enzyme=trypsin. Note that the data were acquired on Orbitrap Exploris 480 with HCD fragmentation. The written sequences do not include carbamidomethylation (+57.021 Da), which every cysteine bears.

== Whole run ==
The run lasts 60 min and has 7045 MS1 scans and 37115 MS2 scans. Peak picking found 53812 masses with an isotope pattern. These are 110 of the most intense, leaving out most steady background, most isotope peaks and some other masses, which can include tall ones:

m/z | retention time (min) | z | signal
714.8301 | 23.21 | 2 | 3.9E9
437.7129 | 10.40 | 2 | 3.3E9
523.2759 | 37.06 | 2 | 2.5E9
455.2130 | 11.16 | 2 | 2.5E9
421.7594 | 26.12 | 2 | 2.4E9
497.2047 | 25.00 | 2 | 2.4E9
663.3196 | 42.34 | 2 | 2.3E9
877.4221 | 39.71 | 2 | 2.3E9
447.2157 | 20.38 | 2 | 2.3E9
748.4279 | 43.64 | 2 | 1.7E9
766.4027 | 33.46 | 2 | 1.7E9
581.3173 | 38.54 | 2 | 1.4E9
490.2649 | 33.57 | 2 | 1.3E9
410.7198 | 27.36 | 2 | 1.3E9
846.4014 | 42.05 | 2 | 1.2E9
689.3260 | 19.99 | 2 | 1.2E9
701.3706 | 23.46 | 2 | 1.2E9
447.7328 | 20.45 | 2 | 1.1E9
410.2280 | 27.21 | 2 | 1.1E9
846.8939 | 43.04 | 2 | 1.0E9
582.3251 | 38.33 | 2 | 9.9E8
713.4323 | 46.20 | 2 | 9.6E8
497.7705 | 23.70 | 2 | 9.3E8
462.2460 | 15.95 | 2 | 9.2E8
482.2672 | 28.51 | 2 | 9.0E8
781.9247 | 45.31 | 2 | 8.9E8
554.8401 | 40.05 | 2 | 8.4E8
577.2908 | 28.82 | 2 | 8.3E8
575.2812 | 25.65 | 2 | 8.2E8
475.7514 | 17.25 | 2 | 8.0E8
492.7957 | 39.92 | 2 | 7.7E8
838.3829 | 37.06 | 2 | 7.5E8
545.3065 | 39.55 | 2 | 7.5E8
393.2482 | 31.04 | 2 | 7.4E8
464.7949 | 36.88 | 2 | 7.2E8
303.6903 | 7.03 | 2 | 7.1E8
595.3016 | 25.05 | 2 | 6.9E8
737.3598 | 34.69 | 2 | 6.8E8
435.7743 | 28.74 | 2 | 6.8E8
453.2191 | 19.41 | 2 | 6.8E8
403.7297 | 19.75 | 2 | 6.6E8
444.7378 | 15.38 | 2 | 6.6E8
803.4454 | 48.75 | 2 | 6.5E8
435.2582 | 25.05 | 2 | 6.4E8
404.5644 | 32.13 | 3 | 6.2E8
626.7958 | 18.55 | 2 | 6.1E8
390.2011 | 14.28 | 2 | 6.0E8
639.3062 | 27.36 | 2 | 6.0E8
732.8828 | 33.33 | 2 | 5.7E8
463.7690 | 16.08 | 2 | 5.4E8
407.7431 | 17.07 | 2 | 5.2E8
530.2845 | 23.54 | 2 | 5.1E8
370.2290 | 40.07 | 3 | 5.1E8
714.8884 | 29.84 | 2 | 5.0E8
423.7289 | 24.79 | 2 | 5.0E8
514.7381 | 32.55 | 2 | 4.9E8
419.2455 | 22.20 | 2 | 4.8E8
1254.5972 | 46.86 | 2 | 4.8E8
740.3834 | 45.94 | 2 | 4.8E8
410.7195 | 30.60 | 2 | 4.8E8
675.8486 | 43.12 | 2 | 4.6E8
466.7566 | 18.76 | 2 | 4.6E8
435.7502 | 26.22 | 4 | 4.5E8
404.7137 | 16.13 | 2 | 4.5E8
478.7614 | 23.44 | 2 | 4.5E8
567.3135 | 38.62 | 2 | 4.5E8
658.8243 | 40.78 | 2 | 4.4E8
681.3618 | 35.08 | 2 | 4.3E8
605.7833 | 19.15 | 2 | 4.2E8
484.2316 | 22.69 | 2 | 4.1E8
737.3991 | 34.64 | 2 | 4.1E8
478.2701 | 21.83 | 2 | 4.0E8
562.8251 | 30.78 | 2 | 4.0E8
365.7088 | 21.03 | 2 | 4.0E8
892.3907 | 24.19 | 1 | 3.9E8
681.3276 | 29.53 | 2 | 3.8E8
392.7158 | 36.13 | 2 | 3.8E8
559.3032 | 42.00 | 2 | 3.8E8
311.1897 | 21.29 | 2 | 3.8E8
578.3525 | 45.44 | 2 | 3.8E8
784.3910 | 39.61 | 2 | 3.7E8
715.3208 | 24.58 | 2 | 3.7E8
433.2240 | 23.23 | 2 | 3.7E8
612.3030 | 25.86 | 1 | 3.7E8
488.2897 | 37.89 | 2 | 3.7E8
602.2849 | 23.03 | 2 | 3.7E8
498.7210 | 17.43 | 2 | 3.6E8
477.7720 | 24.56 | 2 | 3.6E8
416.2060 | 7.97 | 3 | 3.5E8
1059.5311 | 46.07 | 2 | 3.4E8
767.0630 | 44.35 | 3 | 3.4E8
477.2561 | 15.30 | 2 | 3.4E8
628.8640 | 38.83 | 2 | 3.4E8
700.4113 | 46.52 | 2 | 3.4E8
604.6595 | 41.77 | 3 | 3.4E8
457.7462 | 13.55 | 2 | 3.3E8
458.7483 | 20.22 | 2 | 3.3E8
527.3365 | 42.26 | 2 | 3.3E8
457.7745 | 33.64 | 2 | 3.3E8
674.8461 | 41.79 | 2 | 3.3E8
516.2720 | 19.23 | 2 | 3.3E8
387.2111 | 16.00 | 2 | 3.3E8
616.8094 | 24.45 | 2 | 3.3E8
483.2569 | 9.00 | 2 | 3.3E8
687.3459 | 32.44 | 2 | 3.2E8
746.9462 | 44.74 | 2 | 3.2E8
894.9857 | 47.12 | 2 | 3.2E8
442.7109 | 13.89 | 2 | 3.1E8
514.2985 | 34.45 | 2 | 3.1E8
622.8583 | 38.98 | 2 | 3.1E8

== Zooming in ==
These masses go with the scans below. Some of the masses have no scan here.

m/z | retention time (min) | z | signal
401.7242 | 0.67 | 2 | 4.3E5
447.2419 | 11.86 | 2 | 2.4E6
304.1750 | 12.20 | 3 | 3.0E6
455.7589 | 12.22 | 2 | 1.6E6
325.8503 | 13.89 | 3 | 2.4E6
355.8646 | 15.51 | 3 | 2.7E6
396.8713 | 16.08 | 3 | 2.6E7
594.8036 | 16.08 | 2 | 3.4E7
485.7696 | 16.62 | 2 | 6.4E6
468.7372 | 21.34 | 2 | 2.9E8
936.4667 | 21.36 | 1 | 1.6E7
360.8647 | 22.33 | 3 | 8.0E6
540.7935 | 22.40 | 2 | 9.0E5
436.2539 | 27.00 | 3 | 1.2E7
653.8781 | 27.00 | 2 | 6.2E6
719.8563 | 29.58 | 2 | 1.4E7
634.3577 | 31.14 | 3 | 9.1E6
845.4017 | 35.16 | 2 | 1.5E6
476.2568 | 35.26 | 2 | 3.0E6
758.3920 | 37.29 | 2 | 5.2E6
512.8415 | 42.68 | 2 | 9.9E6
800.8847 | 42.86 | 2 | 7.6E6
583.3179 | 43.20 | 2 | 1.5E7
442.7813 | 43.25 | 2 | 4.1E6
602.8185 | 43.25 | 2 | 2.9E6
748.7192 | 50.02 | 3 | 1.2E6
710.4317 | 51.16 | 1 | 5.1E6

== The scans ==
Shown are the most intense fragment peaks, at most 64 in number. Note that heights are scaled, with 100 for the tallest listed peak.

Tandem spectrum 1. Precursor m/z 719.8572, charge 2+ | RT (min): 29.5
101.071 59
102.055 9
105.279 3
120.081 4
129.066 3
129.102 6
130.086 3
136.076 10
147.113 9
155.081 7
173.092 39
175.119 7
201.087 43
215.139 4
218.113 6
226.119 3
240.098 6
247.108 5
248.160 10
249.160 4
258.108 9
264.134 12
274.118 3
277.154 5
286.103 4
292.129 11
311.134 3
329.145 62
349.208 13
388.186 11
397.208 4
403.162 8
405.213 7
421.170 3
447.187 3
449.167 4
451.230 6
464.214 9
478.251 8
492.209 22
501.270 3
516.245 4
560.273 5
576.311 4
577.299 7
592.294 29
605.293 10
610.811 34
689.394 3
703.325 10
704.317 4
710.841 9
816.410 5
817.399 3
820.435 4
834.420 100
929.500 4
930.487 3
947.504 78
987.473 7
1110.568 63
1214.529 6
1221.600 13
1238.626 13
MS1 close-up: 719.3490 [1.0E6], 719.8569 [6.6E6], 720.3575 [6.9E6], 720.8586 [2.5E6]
Best match: AEQYLLENETTK, 99%
Marked peaks: 147.113 y1 | 248.160 y2 | 349.208 y3 | 478.251 y4 | 592.294 y5 | 834.420 y7 | 947.504 y8 | 1110.568 y9 | 1238.626 y10 | 201.087 b2 | 329.145 b3 | 492.209 b4 | 605.293 b5 | 129.102 y1-H2O | 130.086 y1-NH3 | 703.325 y6-H2O | 816.410 y7-H2O | 817.399 y7-NH3 | 929.500 y8-H2O | 1221.600 y10-NH3 | 610.811 y10-H2O(2+) | 311.134 b3-H2O | 173.092 a2 | 464.214 a4 | 577.299 a5 | 240.098 int. EQ-H2O | 249.160 int. YL-CO | 258.108 int. EQ | 264.134 int. QY-CO | 277.154 int. YL | 292.129 int. QY | 403.162 int. EQY-H2O | 405.213 int. QYL | 421.170 int. EQY | 101.071 immonium Q | 102.055 immonium E | 136.076 immonium Y

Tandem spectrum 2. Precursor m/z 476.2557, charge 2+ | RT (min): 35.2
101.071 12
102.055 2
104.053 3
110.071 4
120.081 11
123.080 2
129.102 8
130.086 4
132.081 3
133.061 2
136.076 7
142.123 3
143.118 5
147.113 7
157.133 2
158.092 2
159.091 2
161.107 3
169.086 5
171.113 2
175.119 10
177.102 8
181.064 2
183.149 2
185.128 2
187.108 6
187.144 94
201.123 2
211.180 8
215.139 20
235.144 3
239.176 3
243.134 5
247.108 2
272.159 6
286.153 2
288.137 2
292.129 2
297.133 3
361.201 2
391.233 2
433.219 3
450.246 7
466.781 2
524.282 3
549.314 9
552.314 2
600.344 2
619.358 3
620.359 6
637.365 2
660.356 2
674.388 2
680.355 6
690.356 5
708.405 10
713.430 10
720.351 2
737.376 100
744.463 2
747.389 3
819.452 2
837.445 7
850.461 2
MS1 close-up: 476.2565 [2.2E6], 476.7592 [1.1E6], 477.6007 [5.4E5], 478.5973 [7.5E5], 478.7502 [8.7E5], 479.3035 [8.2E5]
Best match: TIGMVFQR, 99%
Marked peaks: 175.119 y1 | 450.246 y3 | 549.314 y4 | 680.355 y5 | 737.376 y6 | 850.461 y7 | 215.139 b2 | 272.159 b3 | 158.092 y1-NH3 | 286.153 y2-NH3 | 433.219 y3-NH3 | 720.351 y6-NH3 | 187.144 a2 | 143.118 int. IG-CO | 171.113 int. IG | 288.137 int. GMV | 101.071 immonium Q | 104.053 immonium M | 120.081 immonium F

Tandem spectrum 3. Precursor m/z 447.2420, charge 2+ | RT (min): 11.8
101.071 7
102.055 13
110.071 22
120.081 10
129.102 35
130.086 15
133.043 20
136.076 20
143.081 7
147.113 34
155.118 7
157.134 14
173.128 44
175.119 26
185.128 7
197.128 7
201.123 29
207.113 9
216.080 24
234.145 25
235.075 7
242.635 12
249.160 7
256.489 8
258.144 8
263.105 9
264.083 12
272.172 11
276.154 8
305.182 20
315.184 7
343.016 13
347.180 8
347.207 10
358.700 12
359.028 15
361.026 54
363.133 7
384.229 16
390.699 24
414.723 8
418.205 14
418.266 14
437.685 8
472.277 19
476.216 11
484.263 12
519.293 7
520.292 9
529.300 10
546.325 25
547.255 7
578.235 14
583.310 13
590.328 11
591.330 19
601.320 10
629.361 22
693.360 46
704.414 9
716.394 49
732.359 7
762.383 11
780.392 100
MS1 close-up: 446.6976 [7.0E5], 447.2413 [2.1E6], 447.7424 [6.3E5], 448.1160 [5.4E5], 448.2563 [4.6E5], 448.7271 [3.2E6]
Best match: LSM(ox)QLASK, 99%
Marked peaks: 147.113 y1 | 234.145 y2 | 305.182 y3 | 418.266 y4 | 546.325 y5 | 693.360 y6 | 347.180 y6(2+) | 780.392 y7 | 390.699 y7(2+) | 201.123 b2 | 476.216 b4 | 129.102 y1-H2O | 130.086 y1-NH3 | 529.300 y5-NH3 | 629.361 y6-CH4SO | 315.184 y6-CH4SO(2+) | 716.394 y7-CH4SO | 762.383 y7-H2O | 358.700 y7-CH4SO(2+) | 173.128 a2 | 363.133 int. SM(ox)Q | 101.071 immonium Q

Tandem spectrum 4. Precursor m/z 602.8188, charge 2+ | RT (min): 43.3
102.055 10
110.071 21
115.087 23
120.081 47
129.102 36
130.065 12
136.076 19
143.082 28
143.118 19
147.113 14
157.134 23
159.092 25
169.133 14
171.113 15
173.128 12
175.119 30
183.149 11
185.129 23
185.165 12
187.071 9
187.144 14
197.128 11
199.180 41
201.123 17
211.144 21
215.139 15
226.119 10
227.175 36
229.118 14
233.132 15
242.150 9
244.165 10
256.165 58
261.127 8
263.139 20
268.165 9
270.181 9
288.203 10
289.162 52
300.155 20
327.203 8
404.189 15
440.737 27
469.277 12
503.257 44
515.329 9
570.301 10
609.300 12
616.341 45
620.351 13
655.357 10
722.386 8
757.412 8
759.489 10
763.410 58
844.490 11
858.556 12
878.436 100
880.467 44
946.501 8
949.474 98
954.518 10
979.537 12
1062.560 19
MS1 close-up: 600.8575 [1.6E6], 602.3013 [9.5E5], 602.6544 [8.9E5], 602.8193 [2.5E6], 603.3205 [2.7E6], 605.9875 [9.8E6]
Best match: AALADFIVDNR, 99%
Marked peaks: 175.119 y1 | 289.162 y2 | 404.189 y3 | 503.257 y4 | 616.341 y5 | 763.410 y6 | 878.436 y7 | 949.474 y8 | 1062.560 y9 | 143.082 b2 | 256.165 b3 | 327.203 b4 | 115.087 a2 | 157.134 int. AL-CO | 185.129 int. AL | 187.071 int. AD | 300.155 int. LAD | 120.081 immonium F

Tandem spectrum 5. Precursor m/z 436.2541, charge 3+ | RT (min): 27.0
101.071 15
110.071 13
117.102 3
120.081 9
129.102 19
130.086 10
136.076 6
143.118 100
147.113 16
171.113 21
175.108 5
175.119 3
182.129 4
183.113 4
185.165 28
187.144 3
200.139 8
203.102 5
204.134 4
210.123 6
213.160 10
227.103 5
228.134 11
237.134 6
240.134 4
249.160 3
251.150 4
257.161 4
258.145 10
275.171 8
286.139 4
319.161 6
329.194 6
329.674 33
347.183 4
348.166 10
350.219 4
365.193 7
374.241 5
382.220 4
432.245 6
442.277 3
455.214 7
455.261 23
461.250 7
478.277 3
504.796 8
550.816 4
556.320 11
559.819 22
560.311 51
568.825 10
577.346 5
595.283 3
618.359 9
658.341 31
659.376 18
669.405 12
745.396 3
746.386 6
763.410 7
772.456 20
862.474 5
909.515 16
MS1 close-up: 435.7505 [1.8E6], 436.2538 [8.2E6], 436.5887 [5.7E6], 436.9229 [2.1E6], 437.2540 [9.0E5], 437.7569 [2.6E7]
Best match: AVQVHLVGEVQK, 99%
Marked peaks: 147.113 y1 | 275.171 y2 | 374.241 y3 | 659.376 y6 | 772.456 y7 | 909.515 y8 | 455.261 y8(2+) | 504.796 y9(2+) | 568.825 y10(2+) | 618.359 y11(2+) | 171.113 b2 | 129.102 y1-H2O | 130.086 y1-NH3 | 257.161 y2-H2O | 258.145 y2-NH3 | 559.819 y10-H2O(2+) | 143.118 a2 | 185.165 int. LV-CO | 200.139 int. VQ-CO | 213.160 int. LV | 228.134 int. VQ | 237.134 int. VH | 251.150 int. HL | 286.139 int. VGE | 350.219 int. VHL | 365.193 int. QVH | 478.277 int. QVHL | 101.071 immonium Q | 110.071 immonium H

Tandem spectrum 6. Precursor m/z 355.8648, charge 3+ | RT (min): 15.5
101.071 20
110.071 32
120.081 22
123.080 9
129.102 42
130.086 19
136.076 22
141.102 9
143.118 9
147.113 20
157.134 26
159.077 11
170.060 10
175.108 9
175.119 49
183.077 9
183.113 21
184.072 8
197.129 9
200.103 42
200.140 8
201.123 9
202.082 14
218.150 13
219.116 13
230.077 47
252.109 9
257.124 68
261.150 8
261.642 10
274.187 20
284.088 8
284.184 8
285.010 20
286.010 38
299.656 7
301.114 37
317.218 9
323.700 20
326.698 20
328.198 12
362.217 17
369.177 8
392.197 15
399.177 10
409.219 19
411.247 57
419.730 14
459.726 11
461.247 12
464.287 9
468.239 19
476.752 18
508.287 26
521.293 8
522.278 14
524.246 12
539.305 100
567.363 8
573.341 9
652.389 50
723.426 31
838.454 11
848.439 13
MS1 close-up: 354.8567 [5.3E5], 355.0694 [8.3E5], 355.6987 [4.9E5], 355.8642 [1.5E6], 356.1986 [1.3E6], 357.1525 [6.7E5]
Best match: INDAIQHVR, 99%
Marked peaks: 175.119 y1 | 274.187 y2 | 411.247 y3 | 539.305 y4 | 652.389 y5 | 326.698 y5(2+) | 723.426 y6 | 362.217 y6(2+) | 838.454 y7 | 419.730 y7(2+) | 476.752 y8(2+) | 521.293 y4-H2O | 522.278 y4-NH3 | 261.642 y4-NH3(2+) | 468.239 y8-NH3(2+) | 200.140 a2 | 301.114 int. NDA | 101.071 immonium Q | 110.071 immonium H

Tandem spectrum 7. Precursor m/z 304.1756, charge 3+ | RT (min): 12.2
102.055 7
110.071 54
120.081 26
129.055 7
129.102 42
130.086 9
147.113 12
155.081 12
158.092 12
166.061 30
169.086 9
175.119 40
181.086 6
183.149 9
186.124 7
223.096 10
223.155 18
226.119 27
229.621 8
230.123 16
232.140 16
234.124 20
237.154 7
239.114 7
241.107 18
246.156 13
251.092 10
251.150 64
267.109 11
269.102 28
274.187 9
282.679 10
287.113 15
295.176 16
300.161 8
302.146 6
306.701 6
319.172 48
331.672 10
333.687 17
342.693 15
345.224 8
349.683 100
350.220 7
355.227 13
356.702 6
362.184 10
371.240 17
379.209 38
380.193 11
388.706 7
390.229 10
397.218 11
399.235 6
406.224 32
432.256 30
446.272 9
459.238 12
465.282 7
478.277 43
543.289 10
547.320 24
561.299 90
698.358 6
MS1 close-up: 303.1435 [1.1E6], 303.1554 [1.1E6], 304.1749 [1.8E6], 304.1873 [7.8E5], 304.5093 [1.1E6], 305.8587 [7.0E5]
Best match: VLHEISGR, 99%
Marked peaks: 175.119 y1 | 232.140 y2 | 319.172 y3 | 432.256 y4 | 561.299 y5 | 698.358 y6 | 349.683 y6(2+) | 406.224 y7(2+) | 350.220 b3 | 158.092 y1-NH3 | 302.146 y3-NH3 | 543.289 y5-H2O | 397.218 y7-H2O(2+) | 362.184 int. LHE-H2O | 380.193 int. LHE | 102.055 immonium E | 110.071 immonium H

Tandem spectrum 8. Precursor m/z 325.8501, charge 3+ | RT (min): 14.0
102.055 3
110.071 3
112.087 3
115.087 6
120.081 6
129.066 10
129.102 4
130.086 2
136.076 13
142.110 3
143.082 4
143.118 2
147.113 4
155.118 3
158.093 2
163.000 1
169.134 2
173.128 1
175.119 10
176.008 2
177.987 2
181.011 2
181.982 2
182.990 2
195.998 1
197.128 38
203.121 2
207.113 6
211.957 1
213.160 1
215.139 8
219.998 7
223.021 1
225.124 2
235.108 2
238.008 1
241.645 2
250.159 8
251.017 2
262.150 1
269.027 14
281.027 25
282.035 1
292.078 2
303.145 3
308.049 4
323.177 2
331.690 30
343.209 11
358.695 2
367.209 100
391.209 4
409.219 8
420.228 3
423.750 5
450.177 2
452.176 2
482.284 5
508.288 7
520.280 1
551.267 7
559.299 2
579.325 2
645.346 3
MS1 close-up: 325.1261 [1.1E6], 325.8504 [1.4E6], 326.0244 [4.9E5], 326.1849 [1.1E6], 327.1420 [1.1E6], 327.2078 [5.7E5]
Best match: EIAYRPAR, 99%
Marked peaks: 175.119 y1 | 343.209 y3 | 250.159 y4(2+) | 331.690 y5(2+) | 367.209 y6(2+) | 423.750 y7(2+) | 158.093 y1-NH3 | 482.284 y4-NH3 | 241.645 y4-NH3(2+) | 645.346 y5-NH3 | 323.177 y5-NH3(2+) | 358.695 y6-NH3(2+) | 225.124 b2-H2O | 102.055 a1 | 215.139 a2 | 207.113 int. AY-CO | 235.108 int. AY | 391.209 int. AYR | 112.087 immonium R-NH3 | 136.076 immonium Y

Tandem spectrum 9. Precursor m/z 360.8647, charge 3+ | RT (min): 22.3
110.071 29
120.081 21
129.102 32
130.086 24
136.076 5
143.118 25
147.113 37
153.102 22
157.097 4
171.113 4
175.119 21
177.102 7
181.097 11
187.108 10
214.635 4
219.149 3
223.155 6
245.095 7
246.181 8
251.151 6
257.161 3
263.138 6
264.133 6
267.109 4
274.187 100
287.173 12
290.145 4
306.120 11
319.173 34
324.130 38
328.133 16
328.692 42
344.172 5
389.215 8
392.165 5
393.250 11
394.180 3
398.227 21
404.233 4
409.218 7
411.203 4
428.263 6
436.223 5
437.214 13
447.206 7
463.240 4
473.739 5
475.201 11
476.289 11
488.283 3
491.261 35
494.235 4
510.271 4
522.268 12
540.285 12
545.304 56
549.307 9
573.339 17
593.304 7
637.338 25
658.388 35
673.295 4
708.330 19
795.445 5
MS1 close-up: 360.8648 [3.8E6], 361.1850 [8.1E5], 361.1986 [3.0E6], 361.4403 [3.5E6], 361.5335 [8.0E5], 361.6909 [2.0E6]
Best match: VGEHLGVDVR, 99%
Marked peaks: 175.119 y1 | 274.187 y2 | 389.215 y3 | 488.283 y4 | 545.304 y5 | 658.388 y6 | 795.445 y7 | 398.227 y7(2+) | 491.261 y9(2+) | 157.097 b2 | 593.304 b6 | 257.161 y2-NH3 | 129.102 a2 | 306.120 int. GEH-H2O | 324.130 int. GEH | 437.214 int. GEHL | 110.071 immonium H

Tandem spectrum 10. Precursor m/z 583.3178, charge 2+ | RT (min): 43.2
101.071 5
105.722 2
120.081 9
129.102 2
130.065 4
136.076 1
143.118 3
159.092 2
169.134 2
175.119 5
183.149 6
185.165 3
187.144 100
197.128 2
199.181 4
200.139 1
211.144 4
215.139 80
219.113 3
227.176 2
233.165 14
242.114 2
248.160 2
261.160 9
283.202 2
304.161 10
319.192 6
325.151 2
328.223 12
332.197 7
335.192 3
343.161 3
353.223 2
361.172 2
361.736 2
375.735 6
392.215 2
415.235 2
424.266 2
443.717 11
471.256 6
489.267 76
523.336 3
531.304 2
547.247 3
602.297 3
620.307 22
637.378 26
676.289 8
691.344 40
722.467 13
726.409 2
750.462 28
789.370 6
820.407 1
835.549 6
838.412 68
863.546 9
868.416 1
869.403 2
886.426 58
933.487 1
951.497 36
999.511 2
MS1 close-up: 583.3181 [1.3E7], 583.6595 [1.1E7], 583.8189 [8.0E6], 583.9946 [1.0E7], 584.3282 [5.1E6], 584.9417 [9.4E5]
Best match: TLIFAMPGSTK, 99%
Marked peaks: 248.160 y2 | 335.192 y3 | 392.215 y4 | 489.267 y5 | 620.307 y6 | 691.344 y7 | 838.412 y8 | 951.497 y9 | 215.139 b2 | 328.223 b3 | 129.102 y1-H2O | 471.256 y5-H2O | 602.297 y6-H2O | 820.407 y8-H2O | 933.487 y9-H2O | 197.128 b2-H2O | 187.144 a2 | 199.181 int. LI-CO | 219.113 int. FA | 227.176 int. LI | 233.165 int. IF-CO | 242.114 int. PGS | 261.160 int. IF | 332.197 int. IFA | 343.161 int. PGST | 120.081 immonium F
Probable co-eluting peptide: GRPIVNLLPLEQDER, charge 3, m/z 583.66; its peaks: 175.119 y1 | 304.161 y2 | 424.266 b4 | 523.336 b5 | 547.247 y4 | 637.378 b6 | 676.289 y5 | 750.462 b7 | 789.370 y6 | 863.546 b8 | 886.426 y7 | 999.511 y8

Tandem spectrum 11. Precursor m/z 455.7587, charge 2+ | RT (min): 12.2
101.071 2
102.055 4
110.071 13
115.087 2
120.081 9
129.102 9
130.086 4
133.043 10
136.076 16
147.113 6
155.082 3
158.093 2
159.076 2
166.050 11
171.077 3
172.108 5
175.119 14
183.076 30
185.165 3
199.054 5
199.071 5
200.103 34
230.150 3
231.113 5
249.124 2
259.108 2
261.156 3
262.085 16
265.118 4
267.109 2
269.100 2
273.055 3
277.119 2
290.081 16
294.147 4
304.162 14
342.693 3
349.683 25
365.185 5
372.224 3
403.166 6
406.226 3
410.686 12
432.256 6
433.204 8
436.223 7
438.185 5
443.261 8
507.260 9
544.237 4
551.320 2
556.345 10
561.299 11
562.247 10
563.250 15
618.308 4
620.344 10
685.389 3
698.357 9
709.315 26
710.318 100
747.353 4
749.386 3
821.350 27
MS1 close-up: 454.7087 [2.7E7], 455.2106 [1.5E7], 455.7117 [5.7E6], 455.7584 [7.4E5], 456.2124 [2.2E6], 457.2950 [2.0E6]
Same neutral mass as scan 7, in a different charge state and at about the same time. Recurring here: scan 7's y1, y4, y5, y6, y6(2+) and y7(2+).
Best match: VLHEISGR, 90%
Marked peaks: 175.119 y1 | 432.256 y4 | 561.299 y5 | 698.357 y6 | 349.683 y6(2+) | 406.226 y7(2+) | 158.093 y1-NH3 | 185.165 a2 | 102.055 immonium E | 110.071 immonium H
Probable co-eluting peptide: CELAAAM(ox)K, charge 2, m/z 455.21; its peaks: 147.113 y1 | 290.081 b2 | 294.147 y2 | 365.185 y3 | 403.166 b3 | 436.223 y4 | 507.260 y5 | 620.344 y6 | 749.386 y7

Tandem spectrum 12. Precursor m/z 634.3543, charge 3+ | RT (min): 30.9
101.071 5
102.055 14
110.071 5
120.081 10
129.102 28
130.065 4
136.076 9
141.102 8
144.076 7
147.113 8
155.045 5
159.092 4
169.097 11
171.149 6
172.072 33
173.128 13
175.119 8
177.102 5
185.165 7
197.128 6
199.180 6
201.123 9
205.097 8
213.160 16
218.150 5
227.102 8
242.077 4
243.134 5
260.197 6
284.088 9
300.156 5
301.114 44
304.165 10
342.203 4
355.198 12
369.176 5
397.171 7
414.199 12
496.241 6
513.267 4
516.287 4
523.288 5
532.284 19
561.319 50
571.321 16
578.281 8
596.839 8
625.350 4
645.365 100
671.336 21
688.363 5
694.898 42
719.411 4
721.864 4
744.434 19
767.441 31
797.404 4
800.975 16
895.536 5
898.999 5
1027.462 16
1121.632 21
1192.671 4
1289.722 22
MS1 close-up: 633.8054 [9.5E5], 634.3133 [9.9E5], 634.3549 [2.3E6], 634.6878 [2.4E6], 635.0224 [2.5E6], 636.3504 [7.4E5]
Best match: NGELVVPAPEKPVPQGAAK, 99%
Marked peaks: 147.113 y1 | 218.150 y2 | 571.321 y6 | 767.441 y8 | 895.536 y9 | 1121.632 y11 | 561.319 y11(2+) | 1192.671 y12 | 596.839 y12(2+) | 1289.722 y13 | 645.365 y13(2+) | 694.898 y14(2+) | 744.434 y15(2+) | 800.975 y16(2+) | 172.072 b2 | 301.114 b3 | 414.199 b4 | 513.267 b5 | 129.102 y1-H2O | 201.123 y2-NH3 | 155.045 b2-NH3 | 284.088 b3-NH3 | 397.171 b4-NH3 | 496.241 b5-NH3 | 144.076 a2 | 141.102 int. PA-CO | 169.097 int. PA | 185.165 int. LV-CO | 197.128 int. VP | 213.160 int. LV | 227.102 int. PE | 243.134 int. EL | 300.156 int. GEL | 342.203 int. ELV | 355.198 int. PEK | 523.288 int. PAPEK | 101.071 immonium Q | 102.055 immonium E

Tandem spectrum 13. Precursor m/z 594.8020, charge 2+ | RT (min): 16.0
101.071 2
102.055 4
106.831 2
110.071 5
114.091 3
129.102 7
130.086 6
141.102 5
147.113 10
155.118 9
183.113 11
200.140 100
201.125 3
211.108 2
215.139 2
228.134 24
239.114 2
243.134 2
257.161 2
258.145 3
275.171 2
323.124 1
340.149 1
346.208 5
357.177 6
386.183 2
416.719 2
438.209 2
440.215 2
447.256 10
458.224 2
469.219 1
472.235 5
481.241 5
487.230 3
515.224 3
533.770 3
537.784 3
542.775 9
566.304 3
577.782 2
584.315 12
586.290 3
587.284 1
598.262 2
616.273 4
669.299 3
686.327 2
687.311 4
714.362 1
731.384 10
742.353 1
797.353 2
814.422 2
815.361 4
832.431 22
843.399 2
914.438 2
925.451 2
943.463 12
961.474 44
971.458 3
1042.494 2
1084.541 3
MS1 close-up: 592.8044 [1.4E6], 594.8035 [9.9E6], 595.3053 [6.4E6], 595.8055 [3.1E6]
Best match: NIETFHTAQK, 99%
Marked peaks: 147.113 y1 | 275.171 y2 | 346.208 y3 | 447.256 y4 | 584.315 y5 | 731.384 y6 | 832.431 y7 | 416.719 y7(2+) | 961.474 y8 | 481.241 y8(2+) | 537.784 y9(2+) | 228.134 b2 | 357.177 b3 | 458.224 b4 | 742.353 b6 | 843.399 b7 | 914.438 b8 | 1042.494 b9 | 129.102 y1-H2O | 130.086 y1-NH3 | 257.161 y2-H2O | 258.145 y2-NH3 | 566.304 y5-H2O | 714.362 y6-NH3 | 814.422 y7-H2O | 943.463 y8-H2O | 472.235 y8-H2O(2+) | 211.108 b2-NH3 | 340.149 b3-NH3 | 440.215 b4-H2O | 587.284 b5-H2O | 200.140 a2 | 586.290 precursor-NH3(2+) | 215.139 int. IE-CO | 239.114 int. HT | 243.134 int. IE | 386.183 int. TFH | 438.209 int. HTAQ | 487.230 int. TFHT | 515.224 int. ETFH | 101.071 immonium Q | 102.055 immonium E | 110.071 immonium H

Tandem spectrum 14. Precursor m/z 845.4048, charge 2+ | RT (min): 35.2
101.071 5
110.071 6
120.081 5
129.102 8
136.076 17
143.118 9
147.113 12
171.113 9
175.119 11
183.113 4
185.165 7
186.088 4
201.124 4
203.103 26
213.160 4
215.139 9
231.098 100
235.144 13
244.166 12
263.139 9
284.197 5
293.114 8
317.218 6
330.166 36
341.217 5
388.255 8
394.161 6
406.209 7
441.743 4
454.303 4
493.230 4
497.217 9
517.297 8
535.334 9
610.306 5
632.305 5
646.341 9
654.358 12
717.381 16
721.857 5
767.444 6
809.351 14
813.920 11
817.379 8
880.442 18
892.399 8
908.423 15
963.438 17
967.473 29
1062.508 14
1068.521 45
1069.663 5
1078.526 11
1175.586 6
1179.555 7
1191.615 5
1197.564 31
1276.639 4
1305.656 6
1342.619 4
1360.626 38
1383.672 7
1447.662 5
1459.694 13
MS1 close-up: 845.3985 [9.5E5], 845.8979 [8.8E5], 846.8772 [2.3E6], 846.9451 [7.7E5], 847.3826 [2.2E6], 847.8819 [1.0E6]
Best match: TEVYETSYAEEAGIK, 90%
Marked peaks: 147.113 y1 | 317.218 y3 | 388.255 y4 | 517.297 y5 | 646.341 y6 | 717.381 y7 | 880.442 y8 | 967.473 y9 | 1068.521 y10 | 1197.564 y11 | 1360.626 y12 | 1459.694 y13 | 231.098 b2 | 330.166 b3 | 493.230 b4 | 129.102 y1-H2O | 1179.555 y11-H2O | 1342.619 y12-H2O | 203.103 a2 | 143.118 int. GI-CO | 171.113 int. GI | 235.144 int. VY-CO | 263.139 int. VY | 293.114 int. YE | 394.161 int. YET | 136.076 immonium Y

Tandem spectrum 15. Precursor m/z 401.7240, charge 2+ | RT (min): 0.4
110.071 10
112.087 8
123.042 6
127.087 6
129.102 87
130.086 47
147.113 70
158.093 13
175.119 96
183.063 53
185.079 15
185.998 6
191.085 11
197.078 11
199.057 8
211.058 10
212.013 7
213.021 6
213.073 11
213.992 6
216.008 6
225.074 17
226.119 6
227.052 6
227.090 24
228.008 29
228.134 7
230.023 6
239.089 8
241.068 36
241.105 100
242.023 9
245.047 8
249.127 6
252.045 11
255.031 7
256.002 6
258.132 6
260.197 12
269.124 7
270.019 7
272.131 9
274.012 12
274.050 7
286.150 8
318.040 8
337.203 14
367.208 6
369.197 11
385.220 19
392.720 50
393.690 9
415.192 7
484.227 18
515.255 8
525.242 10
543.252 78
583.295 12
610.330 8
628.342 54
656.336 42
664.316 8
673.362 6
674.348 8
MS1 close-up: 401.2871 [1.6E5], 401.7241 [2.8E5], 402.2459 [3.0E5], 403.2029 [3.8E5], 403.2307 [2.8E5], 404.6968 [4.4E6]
Best match: RQ(deam)EAGLK, 80%; else RADEALK, 10%
The fragments do not clearly separate these candidates.
Marked peaks for the first candidate: 147.113 y1 | 260.197 y2 | 286.150 b2 | 415.192 b3 | 543.252 b5 | 272.131 b5(2+) | 656.336 b6 | 129.102 y1-H2O | 130.086 y1-NH3 | 269.124 b2-NH3 | 525.242 b5-H2O | 515.255 a5 | 628.342 a6 | 392.720 precursor-H2O(2+) | 112.087 immonium R-NH3

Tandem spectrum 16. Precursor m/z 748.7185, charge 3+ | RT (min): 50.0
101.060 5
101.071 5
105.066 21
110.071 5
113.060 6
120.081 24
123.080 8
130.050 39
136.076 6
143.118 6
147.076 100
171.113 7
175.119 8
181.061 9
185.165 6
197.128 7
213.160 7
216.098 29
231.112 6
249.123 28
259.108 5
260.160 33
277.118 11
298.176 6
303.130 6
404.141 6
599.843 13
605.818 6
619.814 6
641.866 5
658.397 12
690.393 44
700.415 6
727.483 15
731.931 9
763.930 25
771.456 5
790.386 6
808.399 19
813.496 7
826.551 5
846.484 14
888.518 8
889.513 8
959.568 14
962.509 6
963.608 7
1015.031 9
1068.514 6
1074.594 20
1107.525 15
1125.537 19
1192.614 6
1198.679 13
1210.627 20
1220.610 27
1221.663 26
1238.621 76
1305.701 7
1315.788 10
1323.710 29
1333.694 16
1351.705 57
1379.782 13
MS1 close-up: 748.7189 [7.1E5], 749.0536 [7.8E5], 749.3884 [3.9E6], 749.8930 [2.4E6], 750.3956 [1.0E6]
Best match: SQSSNDVFPTAM(ox)HVAALLALR, 90%
Marked peaks: 175.119 y1 | 727.483 y7 | 826.551 y8 | 963.608 y9 | 641.866 y12(2+) | 1379.782 y13 | 690.393 y13(2+) | 763.930 y14(2+) | 1015.031 y19(2+) | 216.098 b2 | 303.130 b3 | 1315.788 y13-CH4SO | 658.397 y13-CH4SO(2+) | 731.931 y14-CH4SO(2+) | 962.509 y18-H2O(2+) | 101.071 immonium Q | 110.071 immonium H | 120.081 immonium F

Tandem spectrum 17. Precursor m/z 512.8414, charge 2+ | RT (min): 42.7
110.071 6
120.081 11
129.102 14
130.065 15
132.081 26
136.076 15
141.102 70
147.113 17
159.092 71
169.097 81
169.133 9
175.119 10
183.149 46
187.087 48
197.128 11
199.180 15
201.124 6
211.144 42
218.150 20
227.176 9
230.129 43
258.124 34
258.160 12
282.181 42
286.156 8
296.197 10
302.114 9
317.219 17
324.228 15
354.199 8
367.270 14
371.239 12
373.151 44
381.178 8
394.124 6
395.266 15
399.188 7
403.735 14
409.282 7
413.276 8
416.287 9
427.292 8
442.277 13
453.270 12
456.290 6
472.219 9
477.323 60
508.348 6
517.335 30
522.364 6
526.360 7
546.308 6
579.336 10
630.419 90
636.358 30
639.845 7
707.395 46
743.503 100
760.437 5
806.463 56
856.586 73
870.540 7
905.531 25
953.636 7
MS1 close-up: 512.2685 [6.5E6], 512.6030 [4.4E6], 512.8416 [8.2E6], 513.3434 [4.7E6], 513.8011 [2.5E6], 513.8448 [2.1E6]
Best match: APLIITVVAK, 99%
Marked peaks: 147.113 y1 | 218.150 y2 | 317.219 y3 | 416.287 y4 | 517.335 y5 | 630.419 y6 | 743.503 y7 | 856.586 y8 | 953.636 y9 | 477.323 y9(2+) | 169.097 b2 | 282.181 b3 | 395.266 b4 | 508.348 b5 | 129.102 y1-H2O | 201.124 y2-NH3 | 141.102 a2 | 367.270 a4 | 183.149 int. PL-CO | 199.180 int. LI-CO | 211.144 int. PL | 227.176 int. LI | 324.228 int. PLI | 413.276 int. ITVV | 427.292 int. IITV

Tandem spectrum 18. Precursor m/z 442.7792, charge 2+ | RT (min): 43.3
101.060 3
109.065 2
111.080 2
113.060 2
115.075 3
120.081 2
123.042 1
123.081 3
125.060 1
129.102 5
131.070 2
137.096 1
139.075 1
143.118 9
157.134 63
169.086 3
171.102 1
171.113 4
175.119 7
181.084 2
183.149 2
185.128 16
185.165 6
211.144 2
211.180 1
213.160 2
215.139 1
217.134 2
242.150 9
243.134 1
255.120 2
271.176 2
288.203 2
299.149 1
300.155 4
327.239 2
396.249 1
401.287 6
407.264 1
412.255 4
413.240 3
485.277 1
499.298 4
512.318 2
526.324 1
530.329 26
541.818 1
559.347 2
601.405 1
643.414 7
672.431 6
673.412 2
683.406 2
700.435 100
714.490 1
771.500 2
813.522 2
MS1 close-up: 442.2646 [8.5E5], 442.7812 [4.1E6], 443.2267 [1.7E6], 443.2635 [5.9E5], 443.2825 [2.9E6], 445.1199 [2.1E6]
Best match: ALGIELLR, 90%
Marked peaks: 175.119 y1 | 288.203 y2 | 401.287 y3 | 530.329 y4 | 643.414 y5 | 700.435 y6 | 813.522 y7 | 407.264 y7(2+) | 185.128 b2 | 242.150 b3 | 271.176 y2-NH3 | 512.318 y4-H2O | 683.406 y6-NH3 | 157.134 a2 | 143.118 int. LG-CO | 171.113 int. LG | 215.139 int. IE-CO | 243.134 int. IE | 300.155 int. GIE | 413.240 int. LGIE

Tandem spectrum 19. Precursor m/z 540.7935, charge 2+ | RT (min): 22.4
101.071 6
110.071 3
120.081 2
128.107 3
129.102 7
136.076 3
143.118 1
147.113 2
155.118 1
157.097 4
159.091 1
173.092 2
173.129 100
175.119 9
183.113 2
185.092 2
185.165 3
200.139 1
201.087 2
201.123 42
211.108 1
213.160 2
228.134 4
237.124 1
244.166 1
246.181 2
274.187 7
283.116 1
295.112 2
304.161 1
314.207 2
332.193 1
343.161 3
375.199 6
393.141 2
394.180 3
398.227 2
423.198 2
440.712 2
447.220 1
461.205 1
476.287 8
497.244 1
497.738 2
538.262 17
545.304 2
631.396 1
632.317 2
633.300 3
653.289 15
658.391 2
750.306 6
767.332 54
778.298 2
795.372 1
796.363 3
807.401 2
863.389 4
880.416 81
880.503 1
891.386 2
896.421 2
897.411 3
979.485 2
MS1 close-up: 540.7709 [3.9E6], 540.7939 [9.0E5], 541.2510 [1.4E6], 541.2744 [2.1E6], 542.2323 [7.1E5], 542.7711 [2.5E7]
Same neutral mass as scan 9, in a different charge state and at about the same time. The peaks in common include that scan's b2, y1, y2, y5, y6 and y7(2+).
Best match: VGEHLGVDVR, 90%
Marked peaks: 175.119 y1 | 274.187 y2 | 545.304 y5 | 658.391 y6 | 398.227 y7(2+) | 157.097 b2 | 423.198 b4 | 807.401 b8 | 129.102 a2 | 110.071 immonium H

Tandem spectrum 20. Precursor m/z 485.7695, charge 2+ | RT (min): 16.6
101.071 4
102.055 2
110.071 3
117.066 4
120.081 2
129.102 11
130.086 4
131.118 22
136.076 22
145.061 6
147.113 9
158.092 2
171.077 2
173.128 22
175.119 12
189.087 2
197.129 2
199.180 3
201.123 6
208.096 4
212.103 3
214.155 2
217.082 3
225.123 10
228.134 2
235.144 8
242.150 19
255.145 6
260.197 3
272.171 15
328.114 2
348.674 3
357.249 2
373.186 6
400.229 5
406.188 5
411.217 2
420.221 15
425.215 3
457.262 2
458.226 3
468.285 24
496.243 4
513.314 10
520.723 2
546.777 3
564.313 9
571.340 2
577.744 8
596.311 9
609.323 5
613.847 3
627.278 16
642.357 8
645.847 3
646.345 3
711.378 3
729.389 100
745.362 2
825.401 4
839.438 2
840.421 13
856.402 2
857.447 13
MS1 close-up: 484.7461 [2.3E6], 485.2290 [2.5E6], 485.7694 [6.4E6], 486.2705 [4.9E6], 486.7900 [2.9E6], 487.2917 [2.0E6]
Best match: IQSELQPR, 99%
Marked peaks: 175.119 y1 | 272.171 y2 | 400.229 y3 | 513.314 y4 | 642.357 y5 | 729.389 y6 | 857.447 y7 | 242.150 b2 | 458.226 b4 | 158.092 y1-NH3 | 255.145 y2-NH3 | 711.378 y6-H2O | 839.438 y7-H2O | 840.421 y7-NH3 | 420.221 y7-H2O(2+) | 225.123 b2-NH3 | 214.155 a2 | 189.087 int. SE-CO | 217.082 int. SE | 101.071 immonium Q | 102.055 immonium E

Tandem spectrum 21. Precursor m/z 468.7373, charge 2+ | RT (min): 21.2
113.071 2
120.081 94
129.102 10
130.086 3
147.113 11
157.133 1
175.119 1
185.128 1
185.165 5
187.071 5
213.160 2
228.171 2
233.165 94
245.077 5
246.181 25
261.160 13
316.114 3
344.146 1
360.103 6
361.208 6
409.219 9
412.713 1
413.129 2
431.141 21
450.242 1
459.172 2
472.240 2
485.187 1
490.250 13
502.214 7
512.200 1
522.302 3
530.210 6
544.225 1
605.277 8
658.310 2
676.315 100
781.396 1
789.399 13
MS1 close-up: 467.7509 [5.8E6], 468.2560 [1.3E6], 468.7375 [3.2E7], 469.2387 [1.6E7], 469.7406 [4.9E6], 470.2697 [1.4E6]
Best match: FIADEDVK, 99%
Marked peaks: 147.113 y1 | 246.181 y2 | 361.208 y3 | 490.250 y4 | 605.277 y5 | 676.315 y6 | 789.399 y7 | 261.160 b2 | 129.102 y1-H2O | 130.086 y1-NH3 | 228.171 y2-H2O | 472.240 y4-H2O | 658.310 y6-H2O | 233.165 a2 | 157.133 int. IA-CO | 185.128 int. IA | 187.071 int. AD | 245.077 int. DE | 316.114 int. ADE | 344.146 int. EDV | 360.103 int. DED | 431.141 int. ADED | 459.172 int. DEDV | 120.081 immonium F

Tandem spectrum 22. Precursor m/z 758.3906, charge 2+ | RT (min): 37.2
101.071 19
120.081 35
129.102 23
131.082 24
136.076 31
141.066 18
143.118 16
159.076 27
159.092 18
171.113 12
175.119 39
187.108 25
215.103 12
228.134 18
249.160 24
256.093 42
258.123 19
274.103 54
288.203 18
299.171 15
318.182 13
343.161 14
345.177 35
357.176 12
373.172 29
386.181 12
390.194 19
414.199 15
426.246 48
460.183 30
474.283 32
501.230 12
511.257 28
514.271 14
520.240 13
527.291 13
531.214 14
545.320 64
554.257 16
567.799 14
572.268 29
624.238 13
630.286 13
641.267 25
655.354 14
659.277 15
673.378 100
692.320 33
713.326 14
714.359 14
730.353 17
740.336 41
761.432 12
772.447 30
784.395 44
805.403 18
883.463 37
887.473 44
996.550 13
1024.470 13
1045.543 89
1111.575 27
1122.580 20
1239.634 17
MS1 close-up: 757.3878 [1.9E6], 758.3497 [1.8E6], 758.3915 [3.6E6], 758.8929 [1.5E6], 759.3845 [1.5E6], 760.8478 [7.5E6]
Best match: YLQDLVEQTPPGR, 99%
Marked peaks: 175.119 y1 | 426.246 y4 | 527.291 y5 | 655.354 y6 | 784.395 y7 | 883.463 y8 | 996.550 y9 | 1111.575 y10 | 1239.634 y11 | 520.240 b4 | 249.160 a2 | 101.071 immonium Q | 136.076 immonium Y

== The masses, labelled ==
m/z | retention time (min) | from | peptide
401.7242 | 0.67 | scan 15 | RQ(deam)EAGLK (uncertain)
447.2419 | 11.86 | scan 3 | LSM(ox)QLASK
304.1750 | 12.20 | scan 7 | VLHEISGR
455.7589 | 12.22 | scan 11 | VLHEISGR
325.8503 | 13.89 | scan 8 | EIAYRPAR
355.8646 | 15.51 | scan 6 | INDAIQHVR
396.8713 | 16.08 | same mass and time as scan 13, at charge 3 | NIETFHTAQK
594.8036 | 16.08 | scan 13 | NIETFHTAQK
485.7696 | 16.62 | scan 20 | IQSELQPR
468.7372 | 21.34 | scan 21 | FIADEDVK
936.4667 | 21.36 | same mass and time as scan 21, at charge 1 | FIADEDVK
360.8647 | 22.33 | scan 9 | VGEHLGVDVR
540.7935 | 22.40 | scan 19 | VGEHLGVDVR
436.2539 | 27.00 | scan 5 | AVQVHLVGEVQK
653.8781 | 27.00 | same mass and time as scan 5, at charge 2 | AVQVHLVGEVQK
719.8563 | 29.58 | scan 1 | AEQYLLENETTK
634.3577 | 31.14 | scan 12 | NGELVVPAPEKPVPQGAAK
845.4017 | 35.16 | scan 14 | TEVYETSYAEEAGIK
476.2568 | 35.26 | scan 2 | TIGMVFQR
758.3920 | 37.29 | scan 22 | YLQDLVEQTPPGR
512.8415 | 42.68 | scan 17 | APLIITVVAK
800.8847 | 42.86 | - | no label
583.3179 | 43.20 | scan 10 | TLIFAMPGSTK
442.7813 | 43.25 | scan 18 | ALGIELLR
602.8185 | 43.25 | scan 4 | AALADFIVDNR
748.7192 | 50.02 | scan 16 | SQSSNDVFPTAM(ox)HVAALLALR
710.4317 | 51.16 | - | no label